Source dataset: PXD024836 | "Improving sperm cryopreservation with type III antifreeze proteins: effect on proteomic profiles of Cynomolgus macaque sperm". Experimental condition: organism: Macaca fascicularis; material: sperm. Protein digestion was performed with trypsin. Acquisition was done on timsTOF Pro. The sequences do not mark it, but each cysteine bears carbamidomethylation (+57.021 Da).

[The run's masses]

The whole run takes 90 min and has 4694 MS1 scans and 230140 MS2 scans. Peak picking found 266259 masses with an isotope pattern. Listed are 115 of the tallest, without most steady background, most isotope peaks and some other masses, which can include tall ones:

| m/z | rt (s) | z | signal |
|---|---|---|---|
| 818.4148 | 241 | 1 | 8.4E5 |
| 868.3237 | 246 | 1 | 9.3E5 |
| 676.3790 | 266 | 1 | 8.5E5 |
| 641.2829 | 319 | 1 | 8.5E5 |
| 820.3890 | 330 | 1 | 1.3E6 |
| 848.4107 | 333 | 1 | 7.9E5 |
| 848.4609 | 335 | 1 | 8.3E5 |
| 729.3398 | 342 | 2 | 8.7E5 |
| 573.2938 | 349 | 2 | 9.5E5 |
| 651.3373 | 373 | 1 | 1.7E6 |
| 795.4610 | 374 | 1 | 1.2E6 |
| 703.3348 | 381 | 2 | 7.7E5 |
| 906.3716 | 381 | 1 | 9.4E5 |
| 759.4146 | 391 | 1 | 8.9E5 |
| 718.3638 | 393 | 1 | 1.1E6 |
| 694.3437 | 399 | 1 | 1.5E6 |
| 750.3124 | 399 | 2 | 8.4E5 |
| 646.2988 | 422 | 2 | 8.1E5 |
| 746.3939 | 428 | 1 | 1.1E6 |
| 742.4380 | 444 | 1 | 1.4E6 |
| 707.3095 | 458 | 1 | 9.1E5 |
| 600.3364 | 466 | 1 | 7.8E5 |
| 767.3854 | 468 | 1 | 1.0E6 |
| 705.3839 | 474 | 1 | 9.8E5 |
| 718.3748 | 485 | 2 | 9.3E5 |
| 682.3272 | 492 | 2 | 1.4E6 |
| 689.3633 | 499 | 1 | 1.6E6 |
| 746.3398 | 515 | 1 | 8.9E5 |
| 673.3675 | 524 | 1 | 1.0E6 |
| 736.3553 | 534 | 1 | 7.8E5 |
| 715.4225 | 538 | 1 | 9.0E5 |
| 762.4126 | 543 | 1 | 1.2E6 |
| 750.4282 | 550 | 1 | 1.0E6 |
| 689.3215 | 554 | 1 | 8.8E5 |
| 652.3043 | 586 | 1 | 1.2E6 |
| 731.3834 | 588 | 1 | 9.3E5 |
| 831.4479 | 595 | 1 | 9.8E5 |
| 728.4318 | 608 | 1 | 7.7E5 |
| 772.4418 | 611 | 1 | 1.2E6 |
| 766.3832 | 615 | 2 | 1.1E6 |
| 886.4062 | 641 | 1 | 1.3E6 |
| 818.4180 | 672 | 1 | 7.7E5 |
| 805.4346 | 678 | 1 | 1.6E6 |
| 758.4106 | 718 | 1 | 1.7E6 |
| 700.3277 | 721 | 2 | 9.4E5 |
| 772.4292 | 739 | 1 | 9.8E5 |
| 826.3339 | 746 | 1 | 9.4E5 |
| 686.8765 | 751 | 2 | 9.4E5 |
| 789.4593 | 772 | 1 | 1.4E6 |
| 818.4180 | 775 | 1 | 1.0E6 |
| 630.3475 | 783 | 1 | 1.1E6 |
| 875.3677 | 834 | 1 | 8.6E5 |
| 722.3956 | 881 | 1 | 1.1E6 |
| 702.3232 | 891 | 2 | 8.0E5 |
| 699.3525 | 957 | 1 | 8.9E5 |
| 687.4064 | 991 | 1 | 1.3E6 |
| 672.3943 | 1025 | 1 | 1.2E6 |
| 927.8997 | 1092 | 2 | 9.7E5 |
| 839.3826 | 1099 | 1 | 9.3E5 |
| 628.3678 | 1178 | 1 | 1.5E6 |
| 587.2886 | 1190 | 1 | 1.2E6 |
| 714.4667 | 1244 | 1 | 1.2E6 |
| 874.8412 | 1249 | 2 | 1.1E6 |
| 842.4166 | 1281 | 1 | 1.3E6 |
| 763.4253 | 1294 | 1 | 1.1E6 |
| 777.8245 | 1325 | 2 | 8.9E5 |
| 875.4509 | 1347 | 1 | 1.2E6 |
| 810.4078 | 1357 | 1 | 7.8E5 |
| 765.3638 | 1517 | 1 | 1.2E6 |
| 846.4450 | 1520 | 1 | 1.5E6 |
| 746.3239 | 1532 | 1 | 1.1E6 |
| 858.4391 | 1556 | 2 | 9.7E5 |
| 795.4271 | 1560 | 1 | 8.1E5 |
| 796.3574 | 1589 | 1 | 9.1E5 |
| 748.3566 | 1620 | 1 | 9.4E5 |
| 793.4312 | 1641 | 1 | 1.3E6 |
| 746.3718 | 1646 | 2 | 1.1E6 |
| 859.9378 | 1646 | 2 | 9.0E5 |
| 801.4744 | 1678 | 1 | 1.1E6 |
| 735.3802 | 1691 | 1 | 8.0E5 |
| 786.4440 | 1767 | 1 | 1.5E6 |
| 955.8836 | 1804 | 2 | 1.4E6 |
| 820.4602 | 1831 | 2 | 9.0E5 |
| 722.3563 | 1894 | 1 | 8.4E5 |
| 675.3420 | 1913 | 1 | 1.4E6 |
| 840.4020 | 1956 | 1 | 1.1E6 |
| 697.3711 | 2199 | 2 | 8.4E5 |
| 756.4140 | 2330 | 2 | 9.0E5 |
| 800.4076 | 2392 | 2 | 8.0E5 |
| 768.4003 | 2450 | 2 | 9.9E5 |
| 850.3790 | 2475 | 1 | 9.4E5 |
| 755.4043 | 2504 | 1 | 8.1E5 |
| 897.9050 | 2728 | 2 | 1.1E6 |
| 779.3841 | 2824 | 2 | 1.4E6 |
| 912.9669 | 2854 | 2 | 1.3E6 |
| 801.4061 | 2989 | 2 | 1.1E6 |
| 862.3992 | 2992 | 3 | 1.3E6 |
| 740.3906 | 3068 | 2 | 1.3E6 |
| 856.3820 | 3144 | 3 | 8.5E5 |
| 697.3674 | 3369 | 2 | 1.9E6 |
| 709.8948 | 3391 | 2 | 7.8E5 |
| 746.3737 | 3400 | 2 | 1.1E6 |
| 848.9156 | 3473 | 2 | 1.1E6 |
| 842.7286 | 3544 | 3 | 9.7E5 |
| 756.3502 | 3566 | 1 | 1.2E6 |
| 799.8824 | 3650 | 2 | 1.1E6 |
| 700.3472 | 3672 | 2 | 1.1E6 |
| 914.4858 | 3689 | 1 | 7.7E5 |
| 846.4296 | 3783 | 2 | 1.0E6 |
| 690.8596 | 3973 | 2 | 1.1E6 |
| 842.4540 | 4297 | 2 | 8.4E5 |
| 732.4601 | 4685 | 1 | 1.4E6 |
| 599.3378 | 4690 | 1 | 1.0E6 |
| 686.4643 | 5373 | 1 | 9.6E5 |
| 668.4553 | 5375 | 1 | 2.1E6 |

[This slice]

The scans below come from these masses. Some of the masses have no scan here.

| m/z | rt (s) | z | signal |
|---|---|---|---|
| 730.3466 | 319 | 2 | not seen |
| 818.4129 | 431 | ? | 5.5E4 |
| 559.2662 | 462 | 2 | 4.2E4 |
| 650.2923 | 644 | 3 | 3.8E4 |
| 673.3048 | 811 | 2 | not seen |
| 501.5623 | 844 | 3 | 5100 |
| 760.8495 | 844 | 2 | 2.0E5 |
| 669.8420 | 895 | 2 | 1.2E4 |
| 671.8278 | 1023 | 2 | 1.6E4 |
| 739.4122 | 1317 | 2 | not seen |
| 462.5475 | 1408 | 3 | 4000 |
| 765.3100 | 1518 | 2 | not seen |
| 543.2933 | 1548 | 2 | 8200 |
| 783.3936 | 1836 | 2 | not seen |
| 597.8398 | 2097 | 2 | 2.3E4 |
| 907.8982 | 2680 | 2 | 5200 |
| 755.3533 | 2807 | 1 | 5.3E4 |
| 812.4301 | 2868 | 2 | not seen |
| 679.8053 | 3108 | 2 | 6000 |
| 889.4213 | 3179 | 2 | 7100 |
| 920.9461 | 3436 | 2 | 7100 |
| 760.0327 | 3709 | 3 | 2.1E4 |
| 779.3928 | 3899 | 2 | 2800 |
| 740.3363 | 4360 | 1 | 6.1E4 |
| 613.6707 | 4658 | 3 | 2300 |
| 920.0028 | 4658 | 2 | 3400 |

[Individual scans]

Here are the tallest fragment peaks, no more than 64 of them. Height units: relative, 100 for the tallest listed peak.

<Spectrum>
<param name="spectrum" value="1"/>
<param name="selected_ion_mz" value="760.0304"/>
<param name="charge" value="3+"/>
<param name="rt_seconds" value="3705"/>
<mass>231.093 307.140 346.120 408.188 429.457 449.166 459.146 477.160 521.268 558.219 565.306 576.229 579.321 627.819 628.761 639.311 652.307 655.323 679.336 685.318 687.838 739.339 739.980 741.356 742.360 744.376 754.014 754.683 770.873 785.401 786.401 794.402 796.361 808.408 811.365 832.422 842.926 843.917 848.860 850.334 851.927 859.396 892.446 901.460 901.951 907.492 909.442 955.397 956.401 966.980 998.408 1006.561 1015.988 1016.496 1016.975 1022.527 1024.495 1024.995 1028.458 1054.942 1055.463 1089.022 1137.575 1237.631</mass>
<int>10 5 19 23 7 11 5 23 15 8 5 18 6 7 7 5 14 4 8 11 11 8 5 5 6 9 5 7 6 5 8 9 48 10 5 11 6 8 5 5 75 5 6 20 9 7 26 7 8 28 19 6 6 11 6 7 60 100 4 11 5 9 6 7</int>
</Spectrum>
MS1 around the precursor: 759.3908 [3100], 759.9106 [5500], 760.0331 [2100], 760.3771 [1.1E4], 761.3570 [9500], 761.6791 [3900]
Best hit: TEDMVSQLHTNLLGSMLTCK
Estimated probability: 99%
Peaks accounted for:
1024.995  y18 2+ isotope
851.927  y15 2+
1024.495  y18 2+
796.361  y7
966.980  y17 2+
909.442  y8
477.160  b4
408.188  y3
901.460  y16 2+
346.120  b3
576.229  b5
521.268  y4
652.307  y5
449.166  a4
1016.496  y18-NH3 2+ isotope
687.838  y12 2+
685.318  b12 2+
808.408  y14 2+
231.093  b2
1089.022  y19 2+
744.376  y13 2+
739.339  y6
558.219  b5-H2O
679.336  y12-NH3 2+
1022.527  y9
1237.631  y11
842.926  y15-H2O 2+
892.446  y16-H2O 2+
1015.988  y18-NH3 2+
307.140  y2
459.146  b4-H2O
754.014  precursor-H2O 3+

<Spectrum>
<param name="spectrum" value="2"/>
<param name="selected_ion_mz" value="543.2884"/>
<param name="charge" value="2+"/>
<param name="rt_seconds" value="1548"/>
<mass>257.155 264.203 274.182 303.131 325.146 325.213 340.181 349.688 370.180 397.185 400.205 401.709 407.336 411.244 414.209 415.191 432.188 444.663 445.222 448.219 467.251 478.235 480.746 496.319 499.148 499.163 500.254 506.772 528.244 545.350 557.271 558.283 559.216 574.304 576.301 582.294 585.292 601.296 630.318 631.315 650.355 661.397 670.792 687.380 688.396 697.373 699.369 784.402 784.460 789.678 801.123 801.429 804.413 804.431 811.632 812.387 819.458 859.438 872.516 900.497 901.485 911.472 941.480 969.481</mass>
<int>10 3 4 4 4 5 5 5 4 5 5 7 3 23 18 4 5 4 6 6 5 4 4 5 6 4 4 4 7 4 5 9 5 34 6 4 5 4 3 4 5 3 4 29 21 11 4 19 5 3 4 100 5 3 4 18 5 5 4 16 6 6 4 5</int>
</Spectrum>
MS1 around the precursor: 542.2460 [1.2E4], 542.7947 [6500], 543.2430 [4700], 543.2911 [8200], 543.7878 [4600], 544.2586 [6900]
Best hit: GGAVNLYHVR
Estimated probability: 99%
Peaks accounted for:
801.429  y6
574.304  y4
687.380  y5
411.244  y3
784.402  y6-NH3
414.209  int. LYH
812.387  b8
900.497  y7
257.155  y2-NH3
911.472  b9
557.271  y4-NH3
274.182  y2

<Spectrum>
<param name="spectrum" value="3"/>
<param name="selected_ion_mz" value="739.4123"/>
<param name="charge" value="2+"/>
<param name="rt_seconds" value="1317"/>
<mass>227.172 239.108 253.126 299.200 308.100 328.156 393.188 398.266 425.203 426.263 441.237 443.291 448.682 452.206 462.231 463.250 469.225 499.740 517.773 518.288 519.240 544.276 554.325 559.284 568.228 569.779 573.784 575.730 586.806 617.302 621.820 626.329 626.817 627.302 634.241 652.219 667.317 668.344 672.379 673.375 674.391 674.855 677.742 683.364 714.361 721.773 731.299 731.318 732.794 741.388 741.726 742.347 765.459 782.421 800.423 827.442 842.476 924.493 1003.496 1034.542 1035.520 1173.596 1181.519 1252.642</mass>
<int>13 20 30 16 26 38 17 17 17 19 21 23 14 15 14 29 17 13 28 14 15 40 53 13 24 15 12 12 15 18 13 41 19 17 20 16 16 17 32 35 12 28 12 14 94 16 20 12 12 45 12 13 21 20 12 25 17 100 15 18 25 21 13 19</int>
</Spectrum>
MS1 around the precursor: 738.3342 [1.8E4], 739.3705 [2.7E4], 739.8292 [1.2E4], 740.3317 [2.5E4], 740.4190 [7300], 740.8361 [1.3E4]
Best hit: LLAQQPLPVHQPH
Estimated probability: 99%
Peaks accounted for:
924.493  y8
714.361  y6
554.325  b5
626.329  y11 2+
328.156  int. AQQ
253.126  y2
827.442  y7
1035.520  y9-NH3
441.237  int. LAQQ
426.263  b4
617.302  y5
227.172  b2

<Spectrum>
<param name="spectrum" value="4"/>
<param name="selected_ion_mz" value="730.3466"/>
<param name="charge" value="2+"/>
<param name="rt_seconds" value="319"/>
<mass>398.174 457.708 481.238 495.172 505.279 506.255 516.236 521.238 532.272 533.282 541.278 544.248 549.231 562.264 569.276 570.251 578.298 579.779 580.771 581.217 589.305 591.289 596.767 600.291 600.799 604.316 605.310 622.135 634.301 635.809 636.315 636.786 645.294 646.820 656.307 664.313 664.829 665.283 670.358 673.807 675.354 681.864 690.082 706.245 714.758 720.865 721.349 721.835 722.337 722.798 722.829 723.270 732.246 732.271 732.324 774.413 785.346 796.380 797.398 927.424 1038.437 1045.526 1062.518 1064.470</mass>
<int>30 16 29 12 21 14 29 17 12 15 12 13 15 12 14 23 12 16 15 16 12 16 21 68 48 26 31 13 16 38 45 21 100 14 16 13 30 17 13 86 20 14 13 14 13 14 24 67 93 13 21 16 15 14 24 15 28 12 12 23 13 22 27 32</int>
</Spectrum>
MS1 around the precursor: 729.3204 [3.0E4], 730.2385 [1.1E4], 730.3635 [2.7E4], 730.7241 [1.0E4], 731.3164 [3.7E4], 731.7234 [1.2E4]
Best hit: IGPQHAATNATHAGN
Estimated probability: 99%
Peaks accounted for:
645.294  y13 2+
722.337  precursor-NH3 2+ isotope
673.807  y14 2+
600.291  b12 2+
721.835  precursor-NH3 2+
636.315  b13 2+ isotope
635.809  b13 2+
1064.470  y11
398.174  y4
481.238  b10 2+
785.346  y8
1062.518  b11
604.316  b6
721.349  precursor-H2O 2+
570.251  y6
927.424  y10
505.279  a5
596.767  y12 2+
636.786  y13-NH3 2+
675.354  b7
665.283  y14-NH3 2+
591.289  b12-H2O 2+
533.282  b5
664.313  b14 2+

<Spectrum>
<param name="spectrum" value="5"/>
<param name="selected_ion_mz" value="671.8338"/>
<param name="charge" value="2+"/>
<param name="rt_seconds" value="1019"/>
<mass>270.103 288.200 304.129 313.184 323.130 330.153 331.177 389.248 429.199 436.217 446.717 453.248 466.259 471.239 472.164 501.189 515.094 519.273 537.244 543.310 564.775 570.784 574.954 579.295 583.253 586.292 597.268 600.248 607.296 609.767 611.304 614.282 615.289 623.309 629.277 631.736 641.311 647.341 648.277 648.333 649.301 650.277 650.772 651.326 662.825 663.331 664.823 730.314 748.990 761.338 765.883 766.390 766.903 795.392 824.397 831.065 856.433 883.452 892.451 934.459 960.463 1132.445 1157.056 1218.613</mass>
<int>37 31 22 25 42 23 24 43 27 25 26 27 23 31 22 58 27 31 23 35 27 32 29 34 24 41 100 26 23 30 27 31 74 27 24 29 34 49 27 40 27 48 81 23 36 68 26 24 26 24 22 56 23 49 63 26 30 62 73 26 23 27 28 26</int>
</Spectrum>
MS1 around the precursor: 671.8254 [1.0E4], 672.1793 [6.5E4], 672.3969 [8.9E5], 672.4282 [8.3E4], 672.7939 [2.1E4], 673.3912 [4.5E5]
Best hit: PNFTHVQTSPSK
Estimated probability: 65%
Peaks accounted for:
597.268  b5
663.331  precursor-NH3 2+
824.397  b7
883.452  y8
662.825  precursor-H2O 2+
519.273  y5
623.309  y11 2+
313.184  y3-H2O
331.177  a3

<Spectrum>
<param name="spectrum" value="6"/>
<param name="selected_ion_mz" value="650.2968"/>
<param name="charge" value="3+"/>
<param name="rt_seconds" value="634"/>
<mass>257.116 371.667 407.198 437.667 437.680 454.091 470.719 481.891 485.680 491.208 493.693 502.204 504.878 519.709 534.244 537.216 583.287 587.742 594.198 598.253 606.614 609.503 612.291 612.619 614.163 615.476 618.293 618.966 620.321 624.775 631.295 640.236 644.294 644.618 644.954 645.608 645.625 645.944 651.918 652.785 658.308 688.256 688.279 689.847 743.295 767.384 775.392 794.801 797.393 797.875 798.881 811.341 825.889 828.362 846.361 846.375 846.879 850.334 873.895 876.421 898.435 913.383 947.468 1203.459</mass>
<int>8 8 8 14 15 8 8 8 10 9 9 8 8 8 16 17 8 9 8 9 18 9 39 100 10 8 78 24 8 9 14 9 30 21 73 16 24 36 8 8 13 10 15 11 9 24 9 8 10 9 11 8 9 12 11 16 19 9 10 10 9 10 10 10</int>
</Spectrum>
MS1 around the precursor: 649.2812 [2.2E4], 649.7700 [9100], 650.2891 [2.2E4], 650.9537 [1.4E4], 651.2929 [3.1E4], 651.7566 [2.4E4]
Best hit: PSDHHNWQATLQNESGK
Estimated probability: 85%
Peaks accounted for:
644.294  b11 2+
644.618  precursor-NH3 3+
534.244  y5
437.680  b7 2+
688.279  b6
876.421  y8
947.468  y9
873.895  y15-H2O 2+
587.742  b10 2+
775.392  y7

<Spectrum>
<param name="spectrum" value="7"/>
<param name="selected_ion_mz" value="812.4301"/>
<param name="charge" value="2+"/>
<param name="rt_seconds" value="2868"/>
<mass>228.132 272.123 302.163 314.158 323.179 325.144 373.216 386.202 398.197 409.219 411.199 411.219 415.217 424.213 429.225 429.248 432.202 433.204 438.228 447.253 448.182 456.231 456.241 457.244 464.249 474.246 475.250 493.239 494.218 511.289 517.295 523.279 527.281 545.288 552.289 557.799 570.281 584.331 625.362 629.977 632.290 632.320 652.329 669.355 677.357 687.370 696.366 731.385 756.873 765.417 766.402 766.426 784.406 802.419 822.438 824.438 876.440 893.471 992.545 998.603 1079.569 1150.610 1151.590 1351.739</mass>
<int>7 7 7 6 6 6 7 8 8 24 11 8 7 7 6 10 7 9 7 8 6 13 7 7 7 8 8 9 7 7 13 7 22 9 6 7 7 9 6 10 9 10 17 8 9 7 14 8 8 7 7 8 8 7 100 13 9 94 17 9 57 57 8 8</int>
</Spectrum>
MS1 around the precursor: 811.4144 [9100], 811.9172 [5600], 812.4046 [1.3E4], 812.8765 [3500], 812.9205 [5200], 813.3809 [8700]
Best hit: ATTSIASVAGLTAAAYR
Estimated probability: 99%
Peaks accounted for:
822.438  y8
893.471  y9
1079.569  y11
1150.610  y12
409.219  y3
527.281  b6-H2O
652.329  y6
992.545  y10
517.295  a6
632.320  b7
545.288  b6
876.440  y9-NH3
731.385  b8
784.406  b9-H2O
474.246  b5
802.419  b9
765.417  y7
438.228  y9-H2O 2+
228.132  int. VAG
456.241  b5-H2O

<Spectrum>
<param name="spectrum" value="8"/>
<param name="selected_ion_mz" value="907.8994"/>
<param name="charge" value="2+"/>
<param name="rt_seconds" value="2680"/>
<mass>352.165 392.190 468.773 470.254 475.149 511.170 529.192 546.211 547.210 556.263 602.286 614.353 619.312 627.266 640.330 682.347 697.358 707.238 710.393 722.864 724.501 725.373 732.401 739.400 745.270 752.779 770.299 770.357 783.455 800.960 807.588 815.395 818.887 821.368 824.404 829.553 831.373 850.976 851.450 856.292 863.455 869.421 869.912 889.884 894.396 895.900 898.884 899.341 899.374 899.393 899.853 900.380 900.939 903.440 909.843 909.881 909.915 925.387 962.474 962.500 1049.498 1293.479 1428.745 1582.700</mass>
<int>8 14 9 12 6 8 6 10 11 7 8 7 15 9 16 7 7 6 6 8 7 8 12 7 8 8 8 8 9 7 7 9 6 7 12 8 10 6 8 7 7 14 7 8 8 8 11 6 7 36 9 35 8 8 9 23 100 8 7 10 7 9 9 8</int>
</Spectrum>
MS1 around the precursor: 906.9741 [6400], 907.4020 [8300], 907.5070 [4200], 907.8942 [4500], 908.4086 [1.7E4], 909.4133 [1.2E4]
Best hit: QSGSADCFTELNIMNK
Estimated probability: 90%
Peaks accounted for:
899.393  precursor-NH3 2+
619.312  y5
392.190  y3
732.401  y6
898.884  precursor-H2O 2+
546.211  b6
962.500  y8
1293.479  b12-NH3
1582.700  y14-NH3
602.286  y5-NH3
529.192  b6-NH3

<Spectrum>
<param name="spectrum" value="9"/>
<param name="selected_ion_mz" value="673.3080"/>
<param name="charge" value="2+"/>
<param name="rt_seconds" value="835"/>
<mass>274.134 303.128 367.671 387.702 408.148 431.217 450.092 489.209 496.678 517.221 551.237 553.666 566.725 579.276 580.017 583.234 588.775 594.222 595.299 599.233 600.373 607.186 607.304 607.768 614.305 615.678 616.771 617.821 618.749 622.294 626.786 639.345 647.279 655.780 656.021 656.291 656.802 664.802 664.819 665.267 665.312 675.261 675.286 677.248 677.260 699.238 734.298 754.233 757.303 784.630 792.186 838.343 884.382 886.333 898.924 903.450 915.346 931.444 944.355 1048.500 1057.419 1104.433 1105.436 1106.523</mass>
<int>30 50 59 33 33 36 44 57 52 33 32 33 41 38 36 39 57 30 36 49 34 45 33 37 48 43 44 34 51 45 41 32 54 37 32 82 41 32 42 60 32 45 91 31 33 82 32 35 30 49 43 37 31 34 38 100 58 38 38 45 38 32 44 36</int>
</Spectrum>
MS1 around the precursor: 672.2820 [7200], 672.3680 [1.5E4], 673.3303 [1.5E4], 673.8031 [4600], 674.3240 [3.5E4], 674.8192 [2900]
Best hit: LKGEMMDLQHGS
Estimated probability: 45%
Peaks accounted for:
656.291  y6
616.771  y11 2+
1105.436  y10 isotope
607.768  y11-H2O 2+
1104.433  y10
664.802  precursor-NH3 2+

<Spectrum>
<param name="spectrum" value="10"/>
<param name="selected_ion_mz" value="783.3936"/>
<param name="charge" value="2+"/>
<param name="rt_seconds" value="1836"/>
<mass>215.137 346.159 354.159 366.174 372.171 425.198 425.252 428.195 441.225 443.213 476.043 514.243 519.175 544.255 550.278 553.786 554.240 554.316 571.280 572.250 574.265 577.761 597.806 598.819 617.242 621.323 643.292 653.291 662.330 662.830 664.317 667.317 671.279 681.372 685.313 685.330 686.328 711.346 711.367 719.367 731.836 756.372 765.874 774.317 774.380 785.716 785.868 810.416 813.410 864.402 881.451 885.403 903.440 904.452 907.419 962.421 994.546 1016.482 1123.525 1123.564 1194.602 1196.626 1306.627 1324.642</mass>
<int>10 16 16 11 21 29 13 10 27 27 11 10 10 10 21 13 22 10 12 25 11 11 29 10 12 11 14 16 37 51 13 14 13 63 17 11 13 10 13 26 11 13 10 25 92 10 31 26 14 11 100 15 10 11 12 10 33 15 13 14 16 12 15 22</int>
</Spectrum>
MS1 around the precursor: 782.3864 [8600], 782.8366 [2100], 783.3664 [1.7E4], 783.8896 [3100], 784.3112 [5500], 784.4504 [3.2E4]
Best hit: ELEAELAEQQHLR
Estimated probability: 99%
Peaks accounted for:
881.451  y7
774.380  precursor-H2O 2+
681.372  y5
662.830  y11 2+ isotope
662.330  y11 2+
994.546  y8
597.806  y10 2+
425.198  b4-H2O
441.225  y7 2+
443.213  b4
810.416  y6
572.250  b5
554.240  b5-H2O
372.171  b3
1194.602  y10
354.159  b3-H2O
1306.627  y11-NH3
885.403  b8
667.317  b6-H2O
1123.564  y9
553.786  y9-NH3 2+
756.372  b7
425.252  y3
1123.525  b10-H2O
685.330  b6
215.137  a2
544.255  a5

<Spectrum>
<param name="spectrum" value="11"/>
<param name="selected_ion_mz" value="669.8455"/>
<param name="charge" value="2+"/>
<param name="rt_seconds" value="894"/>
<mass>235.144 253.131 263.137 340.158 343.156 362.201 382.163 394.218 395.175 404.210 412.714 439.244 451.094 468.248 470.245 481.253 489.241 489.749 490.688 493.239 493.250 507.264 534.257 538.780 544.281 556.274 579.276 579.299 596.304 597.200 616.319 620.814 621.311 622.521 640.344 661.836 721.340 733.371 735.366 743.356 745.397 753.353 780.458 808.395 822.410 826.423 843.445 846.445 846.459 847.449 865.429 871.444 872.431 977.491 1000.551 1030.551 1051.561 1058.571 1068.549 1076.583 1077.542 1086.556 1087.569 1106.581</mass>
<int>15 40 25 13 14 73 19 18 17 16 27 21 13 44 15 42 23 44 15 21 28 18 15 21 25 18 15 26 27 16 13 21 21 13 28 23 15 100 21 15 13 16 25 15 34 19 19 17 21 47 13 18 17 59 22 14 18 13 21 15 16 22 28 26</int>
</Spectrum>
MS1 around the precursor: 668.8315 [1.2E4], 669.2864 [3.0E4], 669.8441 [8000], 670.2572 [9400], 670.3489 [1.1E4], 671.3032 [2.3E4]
Best hit: VYVMLHQKSPH
Estimated probability: 99%
Peaks accounted for:
733.371  y6
362.201  b3
977.491  y8
468.248  y4
481.253  int. VMLH
253.131  y2
493.250  b4
1087.569  b9 isotope
596.304  y5
579.299  y5-NH3
263.137  b2
489.241  y8 2+
1086.556  b9
846.459  y7
538.780  y9 2+
1068.549  b9-H2O
843.445  a7
394.218  int. HQK
871.444  b7
235.144  a2
1076.583  y9
1058.571  y9-H2O
340.158  y3

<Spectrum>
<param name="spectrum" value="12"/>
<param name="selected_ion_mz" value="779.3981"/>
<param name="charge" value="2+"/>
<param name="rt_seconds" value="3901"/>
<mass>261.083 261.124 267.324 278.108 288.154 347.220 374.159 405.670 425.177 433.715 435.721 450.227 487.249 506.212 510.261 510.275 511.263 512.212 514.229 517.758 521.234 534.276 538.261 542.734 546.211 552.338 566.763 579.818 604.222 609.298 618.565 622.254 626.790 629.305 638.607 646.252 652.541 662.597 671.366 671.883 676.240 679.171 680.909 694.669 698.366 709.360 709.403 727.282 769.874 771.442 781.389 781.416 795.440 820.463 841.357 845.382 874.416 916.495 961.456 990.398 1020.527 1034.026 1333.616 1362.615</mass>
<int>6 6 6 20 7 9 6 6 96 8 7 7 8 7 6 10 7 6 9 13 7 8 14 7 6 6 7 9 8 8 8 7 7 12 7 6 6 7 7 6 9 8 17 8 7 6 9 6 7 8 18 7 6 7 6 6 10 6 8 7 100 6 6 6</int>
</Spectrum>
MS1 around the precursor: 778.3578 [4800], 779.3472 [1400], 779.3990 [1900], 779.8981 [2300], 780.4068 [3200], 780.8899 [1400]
Best hit: unidentified

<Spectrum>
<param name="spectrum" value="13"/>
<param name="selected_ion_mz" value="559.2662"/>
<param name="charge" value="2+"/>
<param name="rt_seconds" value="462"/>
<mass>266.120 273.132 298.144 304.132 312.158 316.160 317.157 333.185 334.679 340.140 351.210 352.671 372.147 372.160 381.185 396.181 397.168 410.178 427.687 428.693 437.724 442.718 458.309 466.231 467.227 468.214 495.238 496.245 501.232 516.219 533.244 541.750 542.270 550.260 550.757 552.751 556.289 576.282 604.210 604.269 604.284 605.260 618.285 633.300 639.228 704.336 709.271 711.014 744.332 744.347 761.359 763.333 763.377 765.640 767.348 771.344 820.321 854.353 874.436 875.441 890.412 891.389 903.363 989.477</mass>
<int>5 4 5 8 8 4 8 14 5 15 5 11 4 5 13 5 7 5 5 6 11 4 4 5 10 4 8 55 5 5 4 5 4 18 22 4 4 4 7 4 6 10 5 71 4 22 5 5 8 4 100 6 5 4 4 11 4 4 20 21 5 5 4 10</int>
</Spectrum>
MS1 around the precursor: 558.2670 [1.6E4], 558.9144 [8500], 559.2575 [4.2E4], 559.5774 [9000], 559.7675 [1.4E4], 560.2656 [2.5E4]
Best hit: QDLGAHYSAR
Estimated probability: 99%
Peaks accounted for:
761.359  y7
633.300  y5
496.245  y4
704.336  y6
550.757  precursor-NH3 2+
875.441  y8 isotope
874.436  y8
550.260  precursor-H2O 2+
340.140  b3-NH3
333.185  y3
381.185  y7 2+
352.671  y6 2+
437.724  y8 2+
989.477  y9
605.260  b6-NH3
467.227  b5-H2O
495.238  y9 2+
317.157  y5 2+
397.168  b4-NH3
604.284  b6-H2O
372.160  int. AHY
396.181  b4-H2O
427.687  b8-H2O 2+
266.120  int. GAH
854.353  b8-H2O
744.347  y7-NH3
316.160  y3-NH3
767.348  b7-H2O
468.214  b5-NH3

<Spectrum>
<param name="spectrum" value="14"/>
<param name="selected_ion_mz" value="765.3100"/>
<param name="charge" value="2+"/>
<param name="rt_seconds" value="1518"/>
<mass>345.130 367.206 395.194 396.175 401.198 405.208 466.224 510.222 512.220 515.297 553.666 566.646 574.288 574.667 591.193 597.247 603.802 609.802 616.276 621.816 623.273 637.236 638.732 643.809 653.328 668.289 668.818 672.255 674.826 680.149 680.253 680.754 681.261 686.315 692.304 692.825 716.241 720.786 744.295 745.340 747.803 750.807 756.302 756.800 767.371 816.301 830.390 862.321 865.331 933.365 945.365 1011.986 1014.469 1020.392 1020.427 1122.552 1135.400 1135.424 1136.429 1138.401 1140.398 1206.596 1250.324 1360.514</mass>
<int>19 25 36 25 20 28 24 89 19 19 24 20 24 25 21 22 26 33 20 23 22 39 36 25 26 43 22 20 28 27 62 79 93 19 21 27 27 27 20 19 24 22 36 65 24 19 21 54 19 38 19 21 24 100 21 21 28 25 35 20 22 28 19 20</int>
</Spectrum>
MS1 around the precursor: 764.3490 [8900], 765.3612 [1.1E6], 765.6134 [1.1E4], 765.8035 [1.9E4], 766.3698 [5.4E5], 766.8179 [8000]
Best hit: GLSHDSAGCYCFR
Estimated probability: 90%
Peaks accounted for:
1020.392  y8
681.261  y11 2+ 2nd isotope
510.222  b5
680.754  y11 2+ isotope
756.800  precursor-NH3 2+
680.253  y11 2+
862.321  y6
668.289  b7
933.365  y7
395.194  b4
756.302  precursor-H2O 2+
1136.429  y9 isotope
367.206  a4
1135.424  y9
597.247  b6

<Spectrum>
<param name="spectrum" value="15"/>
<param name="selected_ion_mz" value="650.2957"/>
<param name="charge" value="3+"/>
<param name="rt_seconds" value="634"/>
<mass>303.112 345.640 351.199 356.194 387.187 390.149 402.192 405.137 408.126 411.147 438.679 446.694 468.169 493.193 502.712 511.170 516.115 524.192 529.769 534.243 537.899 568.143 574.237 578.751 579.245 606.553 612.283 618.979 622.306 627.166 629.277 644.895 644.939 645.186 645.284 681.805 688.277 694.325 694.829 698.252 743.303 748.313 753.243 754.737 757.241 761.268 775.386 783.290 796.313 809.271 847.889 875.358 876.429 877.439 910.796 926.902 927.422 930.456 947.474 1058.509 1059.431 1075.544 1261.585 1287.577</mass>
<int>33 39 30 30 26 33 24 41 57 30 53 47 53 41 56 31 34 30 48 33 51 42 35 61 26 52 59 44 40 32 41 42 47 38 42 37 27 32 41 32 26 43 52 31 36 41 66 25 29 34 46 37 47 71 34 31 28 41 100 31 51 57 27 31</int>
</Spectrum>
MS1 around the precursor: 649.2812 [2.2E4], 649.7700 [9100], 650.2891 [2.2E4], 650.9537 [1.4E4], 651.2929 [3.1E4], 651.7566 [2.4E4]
Same precursor as scan 6 and at about the same time. Shared peaks include that scan's b6, y5, y7, y8 and y9.
Best hit: PSDHHNWQATLQNESGK
Estimated probability: 99%
Peaks accounted for:
947.474  y9
775.386  y7
578.751  b10-H2O 2+
1075.544  y10
529.769  y10-NH3 2+
876.429  y8
645.284  y6-NH3
930.456  y9-NH3
493.193  b8-NH3 2+
622.306  y11-H2O 2+
574.237  b5
534.243  y5
390.149  int. DHH
1287.577  b11
1058.509  y10-NH3
688.277  b6
1261.585  y11
579.245  b10-NH3 2+
402.192  y4-H2O

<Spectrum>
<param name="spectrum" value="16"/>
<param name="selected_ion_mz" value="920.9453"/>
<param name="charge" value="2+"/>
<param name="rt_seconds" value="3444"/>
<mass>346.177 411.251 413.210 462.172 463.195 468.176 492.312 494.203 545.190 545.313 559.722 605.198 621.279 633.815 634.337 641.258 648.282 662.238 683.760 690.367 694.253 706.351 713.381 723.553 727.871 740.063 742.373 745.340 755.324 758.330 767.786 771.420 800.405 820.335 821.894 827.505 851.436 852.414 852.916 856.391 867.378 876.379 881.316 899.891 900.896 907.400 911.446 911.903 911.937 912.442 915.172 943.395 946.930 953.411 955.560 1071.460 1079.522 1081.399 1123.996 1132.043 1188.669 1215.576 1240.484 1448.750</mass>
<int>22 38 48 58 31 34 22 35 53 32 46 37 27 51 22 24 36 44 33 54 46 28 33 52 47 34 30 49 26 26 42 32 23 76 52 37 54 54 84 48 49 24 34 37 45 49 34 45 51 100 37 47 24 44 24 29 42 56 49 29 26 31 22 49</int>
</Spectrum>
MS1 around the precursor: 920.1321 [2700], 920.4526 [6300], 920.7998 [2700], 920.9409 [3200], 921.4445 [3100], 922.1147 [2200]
Best hit: no confident match

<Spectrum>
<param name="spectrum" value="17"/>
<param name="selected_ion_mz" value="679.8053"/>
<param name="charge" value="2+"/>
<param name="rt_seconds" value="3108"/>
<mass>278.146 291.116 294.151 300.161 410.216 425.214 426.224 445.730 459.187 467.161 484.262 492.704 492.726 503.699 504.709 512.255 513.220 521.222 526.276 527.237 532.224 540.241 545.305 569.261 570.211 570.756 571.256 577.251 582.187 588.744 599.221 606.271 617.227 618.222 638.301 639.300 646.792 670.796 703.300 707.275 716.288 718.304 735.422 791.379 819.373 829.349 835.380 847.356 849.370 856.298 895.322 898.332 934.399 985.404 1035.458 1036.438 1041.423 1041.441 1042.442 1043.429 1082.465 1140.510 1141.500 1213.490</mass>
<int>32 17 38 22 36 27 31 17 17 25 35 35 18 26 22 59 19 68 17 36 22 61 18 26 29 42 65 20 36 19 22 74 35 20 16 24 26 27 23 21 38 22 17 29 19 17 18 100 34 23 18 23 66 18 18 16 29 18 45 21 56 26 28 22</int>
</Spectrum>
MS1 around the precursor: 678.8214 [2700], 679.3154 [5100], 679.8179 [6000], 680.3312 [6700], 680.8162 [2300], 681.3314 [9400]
Best hit: FAVGHGSYDFMK
Estimated probability: 99%
Peaks accounted for:
847.356  y7
606.271  y11 2+
521.222  y9 2+
934.399  b9
540.241  y4
512.255  b5
570.756  y10 2+
294.151  int. VGH
492.704  y8 2+
484.262  a5
278.146  y2
791.379  a8
670.796  precursor-H2O 2+
425.214  y3
1140.510  y10
703.300  y5
532.224  b10-H2O 2+
819.373  b8
1041.441  y9
829.349  y7-H2O
638.301  b7-H2O

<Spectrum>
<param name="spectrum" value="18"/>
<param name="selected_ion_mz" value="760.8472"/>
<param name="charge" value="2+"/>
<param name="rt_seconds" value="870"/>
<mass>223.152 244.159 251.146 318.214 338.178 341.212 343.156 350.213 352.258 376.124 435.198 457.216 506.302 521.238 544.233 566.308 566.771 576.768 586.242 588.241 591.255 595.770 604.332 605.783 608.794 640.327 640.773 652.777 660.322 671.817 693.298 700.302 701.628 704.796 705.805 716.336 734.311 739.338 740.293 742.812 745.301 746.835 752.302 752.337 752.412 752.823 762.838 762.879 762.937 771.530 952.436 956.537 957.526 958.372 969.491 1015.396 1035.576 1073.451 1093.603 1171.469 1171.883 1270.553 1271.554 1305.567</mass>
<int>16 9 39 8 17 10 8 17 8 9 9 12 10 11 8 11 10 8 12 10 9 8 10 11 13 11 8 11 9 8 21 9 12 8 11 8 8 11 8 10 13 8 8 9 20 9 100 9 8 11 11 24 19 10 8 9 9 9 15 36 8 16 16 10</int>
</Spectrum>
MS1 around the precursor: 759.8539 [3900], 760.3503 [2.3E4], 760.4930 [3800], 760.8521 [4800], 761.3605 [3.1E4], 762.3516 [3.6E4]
Best hit: HLVGVCYTEDEAK
Estimated probability: 90%
Peaks accounted for:
251.146  b2
1171.469  y10
350.213  b3
1271.554  y11 isotope
223.152  a2
1270.553  y11
586.242  y10 2+
521.238  b9-H2O 2+
506.302  b5
752.337  precursor-NH3 2+
1015.396  y8
591.255  y5

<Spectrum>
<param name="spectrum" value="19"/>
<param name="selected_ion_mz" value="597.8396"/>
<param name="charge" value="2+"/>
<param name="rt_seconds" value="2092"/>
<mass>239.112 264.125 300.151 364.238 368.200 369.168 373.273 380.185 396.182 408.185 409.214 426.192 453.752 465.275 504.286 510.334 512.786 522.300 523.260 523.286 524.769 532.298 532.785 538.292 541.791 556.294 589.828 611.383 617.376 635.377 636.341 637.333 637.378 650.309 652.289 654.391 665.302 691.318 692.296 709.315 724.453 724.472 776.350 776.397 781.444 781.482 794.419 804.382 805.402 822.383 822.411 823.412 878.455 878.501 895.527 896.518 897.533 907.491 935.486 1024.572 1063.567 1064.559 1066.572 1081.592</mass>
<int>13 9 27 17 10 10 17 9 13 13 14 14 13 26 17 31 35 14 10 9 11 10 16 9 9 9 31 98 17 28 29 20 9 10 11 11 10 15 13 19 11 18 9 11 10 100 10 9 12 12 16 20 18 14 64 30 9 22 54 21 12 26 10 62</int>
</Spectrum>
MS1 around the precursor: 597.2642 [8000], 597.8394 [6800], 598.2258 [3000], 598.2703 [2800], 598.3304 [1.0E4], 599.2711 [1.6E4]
Best hit: LGENGITHLIK
Estimated probability: 99%
Peaks accounted for:
781.482  y7
611.383  y5
895.527  y8
1081.592  y10
935.486  b9
512.786  y9 2+
510.334  y4
300.151  b3
465.275  int. ITHL
1064.559  y10-NH3
907.491  a9
1024.572  y9
724.472  y6
504.286  y9-NH3 2+
373.273  y3
532.785  y10-NH3 2+
822.411  b8
878.501  y8-NH3
409.214  int. GITH
239.112  int. TH
396.182  b4-H2O
1063.567  y10-H2O
532.298  y10-H2O 2+
804.382  b8-H2O

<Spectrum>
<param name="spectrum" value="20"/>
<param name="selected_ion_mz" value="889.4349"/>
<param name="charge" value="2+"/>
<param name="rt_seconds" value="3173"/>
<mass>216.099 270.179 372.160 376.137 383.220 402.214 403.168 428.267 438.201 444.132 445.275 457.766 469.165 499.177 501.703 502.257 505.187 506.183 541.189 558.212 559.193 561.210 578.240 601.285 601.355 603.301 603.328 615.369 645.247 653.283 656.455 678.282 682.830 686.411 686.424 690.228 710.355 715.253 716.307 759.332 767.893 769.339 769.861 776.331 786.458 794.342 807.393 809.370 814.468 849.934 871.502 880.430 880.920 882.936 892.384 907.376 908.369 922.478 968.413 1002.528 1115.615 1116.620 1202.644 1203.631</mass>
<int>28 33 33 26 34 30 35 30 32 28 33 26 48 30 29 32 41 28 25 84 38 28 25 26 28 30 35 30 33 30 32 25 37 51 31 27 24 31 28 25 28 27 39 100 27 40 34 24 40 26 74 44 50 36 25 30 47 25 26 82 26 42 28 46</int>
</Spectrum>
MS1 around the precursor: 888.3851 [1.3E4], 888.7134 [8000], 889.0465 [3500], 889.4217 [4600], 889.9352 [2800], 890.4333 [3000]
Best hit: SSDNTASLMGQLQNIAK
Estimated probability: 99%
Peaks accounted for:
776.331  b8
558.212  b6-H2O
1002.528  y9
871.502  y8
880.920  precursor-NH3 2+
880.430  precursor-H2O 2+
505.187  b5
814.468  y7
559.193  b6-NH3
445.275  y4
645.247  b7-H2O
686.424  y6
907.376  b9
1202.644  y11
1115.615  y10

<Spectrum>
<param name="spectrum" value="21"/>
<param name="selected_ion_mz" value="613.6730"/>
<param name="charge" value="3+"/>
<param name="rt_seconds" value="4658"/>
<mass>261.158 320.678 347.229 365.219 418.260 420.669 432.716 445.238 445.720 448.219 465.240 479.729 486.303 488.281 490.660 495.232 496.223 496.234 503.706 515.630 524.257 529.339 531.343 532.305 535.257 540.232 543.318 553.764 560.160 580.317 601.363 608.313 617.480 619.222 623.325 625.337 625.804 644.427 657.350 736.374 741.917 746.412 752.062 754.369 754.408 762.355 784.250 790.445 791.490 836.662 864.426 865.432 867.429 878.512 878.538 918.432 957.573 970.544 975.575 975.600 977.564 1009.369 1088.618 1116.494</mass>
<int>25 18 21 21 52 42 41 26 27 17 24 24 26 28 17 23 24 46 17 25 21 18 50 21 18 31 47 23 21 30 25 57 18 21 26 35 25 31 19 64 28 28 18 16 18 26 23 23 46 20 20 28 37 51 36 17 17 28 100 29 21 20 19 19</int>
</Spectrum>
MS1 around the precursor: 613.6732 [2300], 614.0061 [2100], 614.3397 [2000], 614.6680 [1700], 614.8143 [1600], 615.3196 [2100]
Best hit: [Acetyl]-AFPHLQQPSFLLASLK
Estimated probability: 99%
Peaks accounted for:
975.575  y9
736.374  b6
608.313  b5
418.260  y4
531.343  y5
543.318  y10-H2O 2+
791.490  y7
432.716  b7 2+
878.538  y8
644.427  y6
580.317  a5
445.238  int. PSFL
495.232  b4
347.229  y3
864.426  b7
957.573  y9-H2O

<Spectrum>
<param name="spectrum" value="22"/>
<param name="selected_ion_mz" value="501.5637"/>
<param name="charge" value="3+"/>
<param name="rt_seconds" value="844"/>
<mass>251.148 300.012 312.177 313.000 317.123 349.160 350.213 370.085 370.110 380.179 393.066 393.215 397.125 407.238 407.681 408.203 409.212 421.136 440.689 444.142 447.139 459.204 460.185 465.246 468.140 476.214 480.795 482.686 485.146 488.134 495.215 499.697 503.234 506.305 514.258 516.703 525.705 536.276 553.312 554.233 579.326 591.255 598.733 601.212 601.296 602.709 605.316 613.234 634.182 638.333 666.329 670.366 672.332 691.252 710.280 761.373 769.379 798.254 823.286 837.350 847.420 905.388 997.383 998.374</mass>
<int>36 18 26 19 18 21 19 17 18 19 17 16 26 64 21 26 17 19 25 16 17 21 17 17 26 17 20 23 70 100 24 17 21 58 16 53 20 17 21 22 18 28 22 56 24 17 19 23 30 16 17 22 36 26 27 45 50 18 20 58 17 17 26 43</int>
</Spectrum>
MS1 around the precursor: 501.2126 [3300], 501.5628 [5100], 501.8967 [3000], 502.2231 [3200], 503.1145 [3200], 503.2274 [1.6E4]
Against scan 18, the neutral mass is about 18.01 Da lighter. Recurring here: scan 18's b2, b3, b5 and y5. Shifted by that mass: scan 18's y8 to 997.383.
Best hit: HLVGVCYT[Dehydrated]EDEAK
Estimated probability: 80%
Peaks accounted for:
407.238  b4
837.350  y7
506.305  b5
251.148  b2
591.255  y5
997.383  y8
350.213  b3
666.329  b6
638.333  a6

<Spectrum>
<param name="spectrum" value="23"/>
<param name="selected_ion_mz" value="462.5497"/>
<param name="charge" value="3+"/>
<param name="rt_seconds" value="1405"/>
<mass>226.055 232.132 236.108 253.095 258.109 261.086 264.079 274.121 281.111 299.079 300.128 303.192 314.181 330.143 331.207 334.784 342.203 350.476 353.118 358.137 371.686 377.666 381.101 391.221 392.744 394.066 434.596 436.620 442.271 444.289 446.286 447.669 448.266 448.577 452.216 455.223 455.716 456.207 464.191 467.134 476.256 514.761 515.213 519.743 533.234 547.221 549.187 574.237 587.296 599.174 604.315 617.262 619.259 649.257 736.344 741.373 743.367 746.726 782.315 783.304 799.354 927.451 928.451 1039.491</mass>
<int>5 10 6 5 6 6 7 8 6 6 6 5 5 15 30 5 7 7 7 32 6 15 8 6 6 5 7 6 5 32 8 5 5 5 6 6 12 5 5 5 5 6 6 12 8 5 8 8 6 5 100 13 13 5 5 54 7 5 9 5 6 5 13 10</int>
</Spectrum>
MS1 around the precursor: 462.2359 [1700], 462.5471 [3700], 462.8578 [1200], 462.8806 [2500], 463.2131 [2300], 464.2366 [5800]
Best hit: YN[Ammonia-loss]PTWHCIVGR
Estimated probability: 70%
Peaks accounted for:
604.315  y5
741.373  y6
358.137  b3
444.289  y4
331.207  y3
330.143  a3
455.716  y7-NH3 2+
782.315  b6
274.121  int. CI
587.296  y5-NH3
261.086  b2
514.761  y8 2+
927.451  y7
314.181  y3-NH3

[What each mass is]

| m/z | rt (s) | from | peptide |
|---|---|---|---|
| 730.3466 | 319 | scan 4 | IGPQHAATNATHAGN |
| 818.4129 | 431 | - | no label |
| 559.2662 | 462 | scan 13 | QDLGAHYSAR |
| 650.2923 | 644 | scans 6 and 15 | PSDHHNWQATLQNESGK |
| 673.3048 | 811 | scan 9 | LKGEMMDLQHGS (only a guess) |
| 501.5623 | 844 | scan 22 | HLVGVCYT[Dehydrated]EDEAK (uncertain) |
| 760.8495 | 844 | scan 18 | HLVGVCYTEDEAK |
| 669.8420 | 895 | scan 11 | VYVMLHQKSPH |
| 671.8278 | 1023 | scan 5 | PNFTHVQTSPSK (uncertain) |
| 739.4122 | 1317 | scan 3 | LLAQQPLPVHQPH |
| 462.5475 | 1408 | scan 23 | YN[Ammonia-loss]PTWHCIVGR (uncertain) |
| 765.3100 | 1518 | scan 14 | GLSHDSAGCYCFR |
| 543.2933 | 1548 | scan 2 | GGAVNLYHVR |
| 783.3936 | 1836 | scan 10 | ELEAELAEQQHLR |
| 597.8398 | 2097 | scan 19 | LGENGITHLIK |
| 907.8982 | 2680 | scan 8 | QSGSADCFTELNIMNK |
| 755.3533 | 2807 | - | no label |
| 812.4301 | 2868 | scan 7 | ATTSIASVAGLTAAAYR |
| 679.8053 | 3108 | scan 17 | FAVGHGSYDFMK |
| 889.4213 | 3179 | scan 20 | SSDNTASLMGQLQNIAK |
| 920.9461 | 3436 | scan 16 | no label |
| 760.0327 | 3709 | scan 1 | TEDMVSQLHTNLLGSMLTCK |
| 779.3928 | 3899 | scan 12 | no label |
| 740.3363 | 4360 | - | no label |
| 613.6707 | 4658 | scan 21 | [Acetyl]-AFPHLQQPSFLLASLK |
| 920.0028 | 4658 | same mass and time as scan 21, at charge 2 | [Acetyl]-AFPHLQQPSFLLASLK |